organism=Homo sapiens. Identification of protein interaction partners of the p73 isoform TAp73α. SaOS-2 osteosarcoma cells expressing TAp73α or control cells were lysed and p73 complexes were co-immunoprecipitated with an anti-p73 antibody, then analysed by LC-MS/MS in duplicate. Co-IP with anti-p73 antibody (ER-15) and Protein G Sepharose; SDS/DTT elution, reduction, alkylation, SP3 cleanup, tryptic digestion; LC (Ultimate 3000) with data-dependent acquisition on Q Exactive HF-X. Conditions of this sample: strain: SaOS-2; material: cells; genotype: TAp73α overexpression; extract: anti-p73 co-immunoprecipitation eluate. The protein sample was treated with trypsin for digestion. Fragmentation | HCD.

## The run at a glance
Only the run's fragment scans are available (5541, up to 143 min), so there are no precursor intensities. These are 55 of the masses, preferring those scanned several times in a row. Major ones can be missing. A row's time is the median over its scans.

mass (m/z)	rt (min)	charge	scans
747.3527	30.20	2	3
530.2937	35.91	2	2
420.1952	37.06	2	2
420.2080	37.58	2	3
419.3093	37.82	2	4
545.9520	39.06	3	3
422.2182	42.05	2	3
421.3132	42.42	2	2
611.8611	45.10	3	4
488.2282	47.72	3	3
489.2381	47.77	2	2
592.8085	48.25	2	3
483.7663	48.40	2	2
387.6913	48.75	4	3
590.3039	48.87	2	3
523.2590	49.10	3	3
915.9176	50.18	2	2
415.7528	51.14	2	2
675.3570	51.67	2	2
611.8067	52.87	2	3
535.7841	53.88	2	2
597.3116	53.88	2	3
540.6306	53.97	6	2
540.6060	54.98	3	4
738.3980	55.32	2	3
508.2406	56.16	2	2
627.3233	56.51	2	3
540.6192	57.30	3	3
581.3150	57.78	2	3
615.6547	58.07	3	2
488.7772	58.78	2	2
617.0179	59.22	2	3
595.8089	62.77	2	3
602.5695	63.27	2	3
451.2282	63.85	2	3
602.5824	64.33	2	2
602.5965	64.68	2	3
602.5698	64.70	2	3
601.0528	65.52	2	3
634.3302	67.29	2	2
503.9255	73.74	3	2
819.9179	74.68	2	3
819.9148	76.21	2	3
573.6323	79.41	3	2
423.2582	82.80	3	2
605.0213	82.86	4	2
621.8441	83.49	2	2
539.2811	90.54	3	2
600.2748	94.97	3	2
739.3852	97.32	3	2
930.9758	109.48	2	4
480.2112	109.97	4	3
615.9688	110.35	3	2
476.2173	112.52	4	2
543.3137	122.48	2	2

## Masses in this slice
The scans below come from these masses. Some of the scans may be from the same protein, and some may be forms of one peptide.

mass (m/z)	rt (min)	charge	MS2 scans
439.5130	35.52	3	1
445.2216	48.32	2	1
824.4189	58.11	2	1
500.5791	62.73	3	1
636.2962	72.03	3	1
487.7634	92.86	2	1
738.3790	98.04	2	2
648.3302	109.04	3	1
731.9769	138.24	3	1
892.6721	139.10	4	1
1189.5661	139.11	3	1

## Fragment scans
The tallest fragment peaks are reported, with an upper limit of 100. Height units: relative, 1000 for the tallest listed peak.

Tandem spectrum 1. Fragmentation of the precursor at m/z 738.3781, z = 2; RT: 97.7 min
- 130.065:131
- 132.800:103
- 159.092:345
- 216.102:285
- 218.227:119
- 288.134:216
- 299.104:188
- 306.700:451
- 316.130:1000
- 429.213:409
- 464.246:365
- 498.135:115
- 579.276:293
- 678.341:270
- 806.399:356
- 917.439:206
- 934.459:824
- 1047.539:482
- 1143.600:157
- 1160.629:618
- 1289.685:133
Rank 1: WELLQQVDTSTR (0.99)
Protein: Keratin, type II cytoskeletal 1 (KRT1, P04264) (or a close relative), a common contaminant
Labelled peaks:
m/z 464.25: y4+
m/z 579.28: y5+
m/z 678.34: y6+
m/z 806.40: y7+
m/z 934.46: y8+
m/z 1047.54: y9+
m/z 1160.63: y10+
m/z 316.13: b2+
m/z 429.21: b3+
m/z 917.44: y8-NH3+
m/z 1143.60: y10-NH3+
m/z 288.13: a2+
m/z 159.09: imm W

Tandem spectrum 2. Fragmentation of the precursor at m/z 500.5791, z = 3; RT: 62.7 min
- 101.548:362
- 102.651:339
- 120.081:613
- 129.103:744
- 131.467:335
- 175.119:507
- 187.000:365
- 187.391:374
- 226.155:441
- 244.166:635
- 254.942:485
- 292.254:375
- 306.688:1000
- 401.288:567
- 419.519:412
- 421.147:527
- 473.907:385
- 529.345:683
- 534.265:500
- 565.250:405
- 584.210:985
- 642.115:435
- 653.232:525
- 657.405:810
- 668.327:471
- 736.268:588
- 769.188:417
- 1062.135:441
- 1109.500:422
Rank 1: (-17.03)-QGHDYSTAQQLLR (0.99)
Protein: Tumor protein p73 (TP73, O15350)
Labelled peaks:
m/z 175.12: y1+
m/z 401.29: y3+
m/z 529.35: y4+
m/z 657.41: y5+
m/z 421.15: b4+
m/z 584.21: b5+
m/z 653.23: b6-H2O+

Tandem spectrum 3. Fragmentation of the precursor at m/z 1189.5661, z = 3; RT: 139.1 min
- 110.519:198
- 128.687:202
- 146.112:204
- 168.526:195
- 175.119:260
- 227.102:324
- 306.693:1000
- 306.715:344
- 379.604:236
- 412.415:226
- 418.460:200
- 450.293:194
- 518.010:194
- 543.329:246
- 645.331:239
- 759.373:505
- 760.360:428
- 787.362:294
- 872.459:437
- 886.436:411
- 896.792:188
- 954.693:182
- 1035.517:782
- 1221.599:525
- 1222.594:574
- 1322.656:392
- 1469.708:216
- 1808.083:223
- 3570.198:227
Rank 1: TPEVTC(+57.02)VVVDVSQDDPEVQFTWYINNEQVR (0.90)
Labelled peaks:
m/z 175.12: y1+
m/z 645.33: y5+
m/z 759.37: y6+
m/z 872.46: y7+
m/z 1035.52: y8+
m/z 1221.60: y9+
m/z 1322.66: y10+
m/z 1469.71: y11+
m/z 787.36: b7+
m/z 886.44: b8+
m/z 227.10: internal PE
m/z 1222.59: y9+ 13C

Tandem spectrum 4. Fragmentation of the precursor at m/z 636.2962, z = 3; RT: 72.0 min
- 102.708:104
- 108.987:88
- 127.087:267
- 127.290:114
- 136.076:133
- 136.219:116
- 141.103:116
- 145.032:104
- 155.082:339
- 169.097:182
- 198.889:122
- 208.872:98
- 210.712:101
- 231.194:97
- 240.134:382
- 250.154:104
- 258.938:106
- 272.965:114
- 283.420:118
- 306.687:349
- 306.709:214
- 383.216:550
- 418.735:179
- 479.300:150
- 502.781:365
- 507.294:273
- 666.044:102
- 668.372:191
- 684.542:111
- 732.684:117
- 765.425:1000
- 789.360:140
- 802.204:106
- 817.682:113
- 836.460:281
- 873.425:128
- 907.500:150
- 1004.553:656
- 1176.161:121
Rank 1: YFDMWGGDVAPFIEFL (0.60)
Protein: Protein FAM3C (FAM3C, Q92520), if the peptide is right
Labelled peaks:
m/z 668.37: y5+
m/z 765.43: y6+
m/z 836.46: y7+
m/z 136.08: imm Y

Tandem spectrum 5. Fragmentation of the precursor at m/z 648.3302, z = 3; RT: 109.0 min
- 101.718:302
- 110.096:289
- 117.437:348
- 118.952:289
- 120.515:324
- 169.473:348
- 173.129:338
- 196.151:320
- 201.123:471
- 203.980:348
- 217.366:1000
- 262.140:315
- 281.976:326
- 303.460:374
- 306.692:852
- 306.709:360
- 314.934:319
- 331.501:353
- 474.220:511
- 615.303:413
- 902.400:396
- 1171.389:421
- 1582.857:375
Rank 1: VTEGLTDVILYHQPDDK (0.90)
Protein: Heterogeneous nuclear ribonucleoprotein Q (SYNCRIP, O60506)
Labelled peaks:
m/z 262.14: y2+
m/z 474.22: y4+
m/z 902.40: y7+
m/z 615.30: y16+++
m/z 201.12: b2+
m/z 173.13: a2+

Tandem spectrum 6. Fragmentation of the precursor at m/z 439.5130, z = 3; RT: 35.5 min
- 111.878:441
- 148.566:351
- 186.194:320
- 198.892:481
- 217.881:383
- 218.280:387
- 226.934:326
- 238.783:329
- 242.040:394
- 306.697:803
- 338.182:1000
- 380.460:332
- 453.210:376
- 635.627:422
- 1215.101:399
Rank 1: NMQDM(+15.99)VEDYR (0.40) or NM(+15.99)QDMVEDYR (0.20)
The doubt is over which residue is modified.
Protein: Keratin, type II cytoskeletal 1 (KRT1, P04264) (or a close relative), a common contaminant, if the peptide is right
Labelled peaks, taking the likeliest candidate:
m/z 338.18: y2+
m/z 453.21: y3+

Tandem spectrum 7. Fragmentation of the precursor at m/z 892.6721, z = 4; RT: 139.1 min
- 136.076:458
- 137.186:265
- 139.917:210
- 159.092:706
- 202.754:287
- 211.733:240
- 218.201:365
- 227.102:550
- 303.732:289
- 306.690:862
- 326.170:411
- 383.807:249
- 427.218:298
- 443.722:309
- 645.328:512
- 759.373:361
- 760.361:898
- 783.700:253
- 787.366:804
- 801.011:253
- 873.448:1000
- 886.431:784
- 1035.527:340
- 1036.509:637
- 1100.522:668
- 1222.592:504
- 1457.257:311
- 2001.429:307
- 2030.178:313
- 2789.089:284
Compared with scan 3, the neutral mass is about 0.98 Da heavier. The peaks in common include that scan's b7+, b8+ and y5+. Shifted by that mass: scan 3's y6+ to 760.36, y7+ to 873.45, y8+ to 1036.51, y9+ to 1222.59.
Rank 1: TPEVTC(+57.02)VVVDVSQDDPEVQFTWYIN(+0.98)NEQVR (0.85)
Labelled peaks:
m/z 645.33: y5+
m/z 760.36: y6+
m/z 873.45: y7+
m/z 1036.51: y8+
m/z 1222.59: y9+
m/z 427.22: b4+
m/z 787.37: b7+
m/z 886.43: b8+
m/z 1100.52: b10+
m/z 759.37: a7+
m/z 227.10: internal PE
m/z 326.17: internal PEV
m/z 136.08: imm Y
m/z 159.09: imm W

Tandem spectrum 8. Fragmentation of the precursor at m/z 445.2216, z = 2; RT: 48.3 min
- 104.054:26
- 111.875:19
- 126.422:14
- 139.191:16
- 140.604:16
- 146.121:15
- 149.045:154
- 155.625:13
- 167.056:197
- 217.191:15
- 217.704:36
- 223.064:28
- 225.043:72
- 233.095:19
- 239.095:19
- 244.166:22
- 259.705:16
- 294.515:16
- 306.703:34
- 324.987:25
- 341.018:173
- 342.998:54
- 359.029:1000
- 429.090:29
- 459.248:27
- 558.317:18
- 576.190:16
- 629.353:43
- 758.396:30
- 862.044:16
Rank 1: MEAVHFR (0.85)
Protein: Tumor protein p73 (TP73, O15350)
Labelled peaks:
m/z 459.25: y3+
m/z 558.32: y4+
m/z 629.35: y5+
m/z 758.40: y6+
m/z 233.10: a2+
m/z 104.05: imm M

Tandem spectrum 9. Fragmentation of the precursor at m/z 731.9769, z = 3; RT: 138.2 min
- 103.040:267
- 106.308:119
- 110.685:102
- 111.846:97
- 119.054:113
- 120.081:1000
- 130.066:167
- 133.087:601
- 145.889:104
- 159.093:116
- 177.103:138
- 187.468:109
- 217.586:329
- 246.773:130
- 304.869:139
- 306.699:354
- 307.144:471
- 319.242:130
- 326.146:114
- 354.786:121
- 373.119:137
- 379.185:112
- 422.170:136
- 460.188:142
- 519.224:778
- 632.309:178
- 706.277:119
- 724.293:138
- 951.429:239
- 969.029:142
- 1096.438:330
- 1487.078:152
Rank 1: GGPGGGPDEWADFGFDLPDC(+57.02)K (0.90)
Protein: Tumor protein p73 (TP73, O15350)
Labelled peaks:
m/z 307.14: y2+
m/z 422.17: y3+
m/z 519.22: y4+
m/z 632.31: y5+
m/z 951.43: y8+
m/z 326.15: b5+
m/z 724.29: b9+
m/z 1096.44: b12+
m/z 706.28: b9-H2O+
m/z 373.12: internal PDC(+57.02)
m/z 120.08: imm F
m/z 159.09: imm W

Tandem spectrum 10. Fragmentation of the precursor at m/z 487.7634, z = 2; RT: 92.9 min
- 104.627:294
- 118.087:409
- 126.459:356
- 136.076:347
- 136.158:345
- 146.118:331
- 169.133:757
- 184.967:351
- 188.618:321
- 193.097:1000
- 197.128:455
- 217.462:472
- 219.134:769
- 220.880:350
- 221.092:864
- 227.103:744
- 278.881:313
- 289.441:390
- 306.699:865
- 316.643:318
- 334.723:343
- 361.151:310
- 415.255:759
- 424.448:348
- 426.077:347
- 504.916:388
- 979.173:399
Rank 1: GYLPEPVTV (0.99)
Labelled peaks:
m/z 118.09: y1+
m/z 219.13: y2+
m/z 415.26: y4+
m/z 221.09: b2+
m/z 193.10: a2+
m/z 136.08: imm Y

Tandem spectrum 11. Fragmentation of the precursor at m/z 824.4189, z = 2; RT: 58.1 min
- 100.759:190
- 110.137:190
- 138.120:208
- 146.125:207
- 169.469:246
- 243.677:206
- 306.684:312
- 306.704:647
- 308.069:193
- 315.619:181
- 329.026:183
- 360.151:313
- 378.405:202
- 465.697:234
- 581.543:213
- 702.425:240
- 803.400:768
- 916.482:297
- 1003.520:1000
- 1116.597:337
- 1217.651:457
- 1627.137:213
Rank 1: SSNAATISIGGSGELQR (0.90)
Protein: Tumor protein p73 (TP73, O15350)
Labelled peaks:
m/z 803.40: y8+
m/z 916.48: y9+
m/z 1003.52: y10+
m/z 1116.60: y11+
m/z 1217.65: y12+
m/z 360.15: b4+

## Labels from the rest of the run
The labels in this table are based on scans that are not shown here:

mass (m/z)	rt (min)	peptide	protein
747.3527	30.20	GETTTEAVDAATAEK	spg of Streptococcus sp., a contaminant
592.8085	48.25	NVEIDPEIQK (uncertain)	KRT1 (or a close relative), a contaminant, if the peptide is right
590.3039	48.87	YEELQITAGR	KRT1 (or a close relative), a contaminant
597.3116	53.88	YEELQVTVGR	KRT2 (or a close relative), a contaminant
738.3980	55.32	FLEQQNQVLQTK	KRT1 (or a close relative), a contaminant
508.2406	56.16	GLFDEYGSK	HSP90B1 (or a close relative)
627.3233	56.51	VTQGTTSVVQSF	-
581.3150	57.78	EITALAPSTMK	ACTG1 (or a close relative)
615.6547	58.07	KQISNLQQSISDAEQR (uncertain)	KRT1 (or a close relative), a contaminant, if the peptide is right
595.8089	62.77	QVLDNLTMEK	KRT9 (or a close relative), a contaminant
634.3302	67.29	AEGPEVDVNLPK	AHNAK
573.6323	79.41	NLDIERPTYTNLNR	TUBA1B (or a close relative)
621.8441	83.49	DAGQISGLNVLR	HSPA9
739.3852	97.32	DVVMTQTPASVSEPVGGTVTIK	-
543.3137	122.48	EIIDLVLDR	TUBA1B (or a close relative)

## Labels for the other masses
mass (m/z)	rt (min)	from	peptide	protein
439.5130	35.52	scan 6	NMQDM(+15.99)VEDYR (only a guess)	KRT1 (or a close relative), a contaminant, if the peptide is right
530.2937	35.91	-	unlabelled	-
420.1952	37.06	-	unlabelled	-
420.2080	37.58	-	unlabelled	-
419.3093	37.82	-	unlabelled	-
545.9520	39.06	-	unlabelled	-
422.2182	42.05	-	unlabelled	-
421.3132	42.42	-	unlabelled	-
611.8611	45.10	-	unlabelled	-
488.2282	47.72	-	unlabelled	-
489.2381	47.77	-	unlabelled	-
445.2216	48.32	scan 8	MEAVHFR	TP73
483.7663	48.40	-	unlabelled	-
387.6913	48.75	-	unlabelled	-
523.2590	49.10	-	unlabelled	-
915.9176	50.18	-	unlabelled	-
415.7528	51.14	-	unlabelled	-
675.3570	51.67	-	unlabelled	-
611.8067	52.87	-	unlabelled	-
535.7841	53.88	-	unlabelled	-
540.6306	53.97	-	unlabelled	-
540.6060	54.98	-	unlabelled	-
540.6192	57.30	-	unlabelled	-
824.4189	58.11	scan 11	SSNAATISIGGSGELQR	TP73
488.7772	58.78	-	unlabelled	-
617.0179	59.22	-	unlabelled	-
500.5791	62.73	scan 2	(-17.03)-QGHDYSTAQQLLR	TP73
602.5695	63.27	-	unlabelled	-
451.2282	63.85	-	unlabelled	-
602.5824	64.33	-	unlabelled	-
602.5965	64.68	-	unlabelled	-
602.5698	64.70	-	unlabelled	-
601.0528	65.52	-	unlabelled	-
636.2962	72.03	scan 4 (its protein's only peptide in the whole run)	YFDMWGGDVAPFIEFL (uncertain)	FAM3C, if the peptide is right (rests on one peptide)
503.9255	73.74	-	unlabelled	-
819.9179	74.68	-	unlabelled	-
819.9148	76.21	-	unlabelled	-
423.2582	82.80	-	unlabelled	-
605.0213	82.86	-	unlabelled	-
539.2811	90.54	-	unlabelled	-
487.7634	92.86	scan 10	GYLPEPVTV	-
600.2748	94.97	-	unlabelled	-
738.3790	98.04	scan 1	WELLQQVDTSTR	KRT1 (or a close relative), a contaminant
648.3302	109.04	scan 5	VTEGLTDVILYHQPDDK	SYNCRIP
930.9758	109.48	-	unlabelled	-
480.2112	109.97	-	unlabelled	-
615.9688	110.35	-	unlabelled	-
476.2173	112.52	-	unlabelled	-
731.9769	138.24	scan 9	GGPGGGPDEWADFGFDLPDC(+57.02)K	TP73
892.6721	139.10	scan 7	TPEVTC(+57.02)VVVDVSQDDPEVQFTWYIN(+0.98)NEQVR	-
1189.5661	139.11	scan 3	TPEVTC(+57.02)VVVDVSQDDPEVQFTWYINNEQVR	-

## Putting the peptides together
- Scans 2, 8, 9 and 11: 4 peptides of Tumor protein p73 (TP73, O15350). These scans cover residues 550-579, 583-589 and 600-620 of its 636 residues.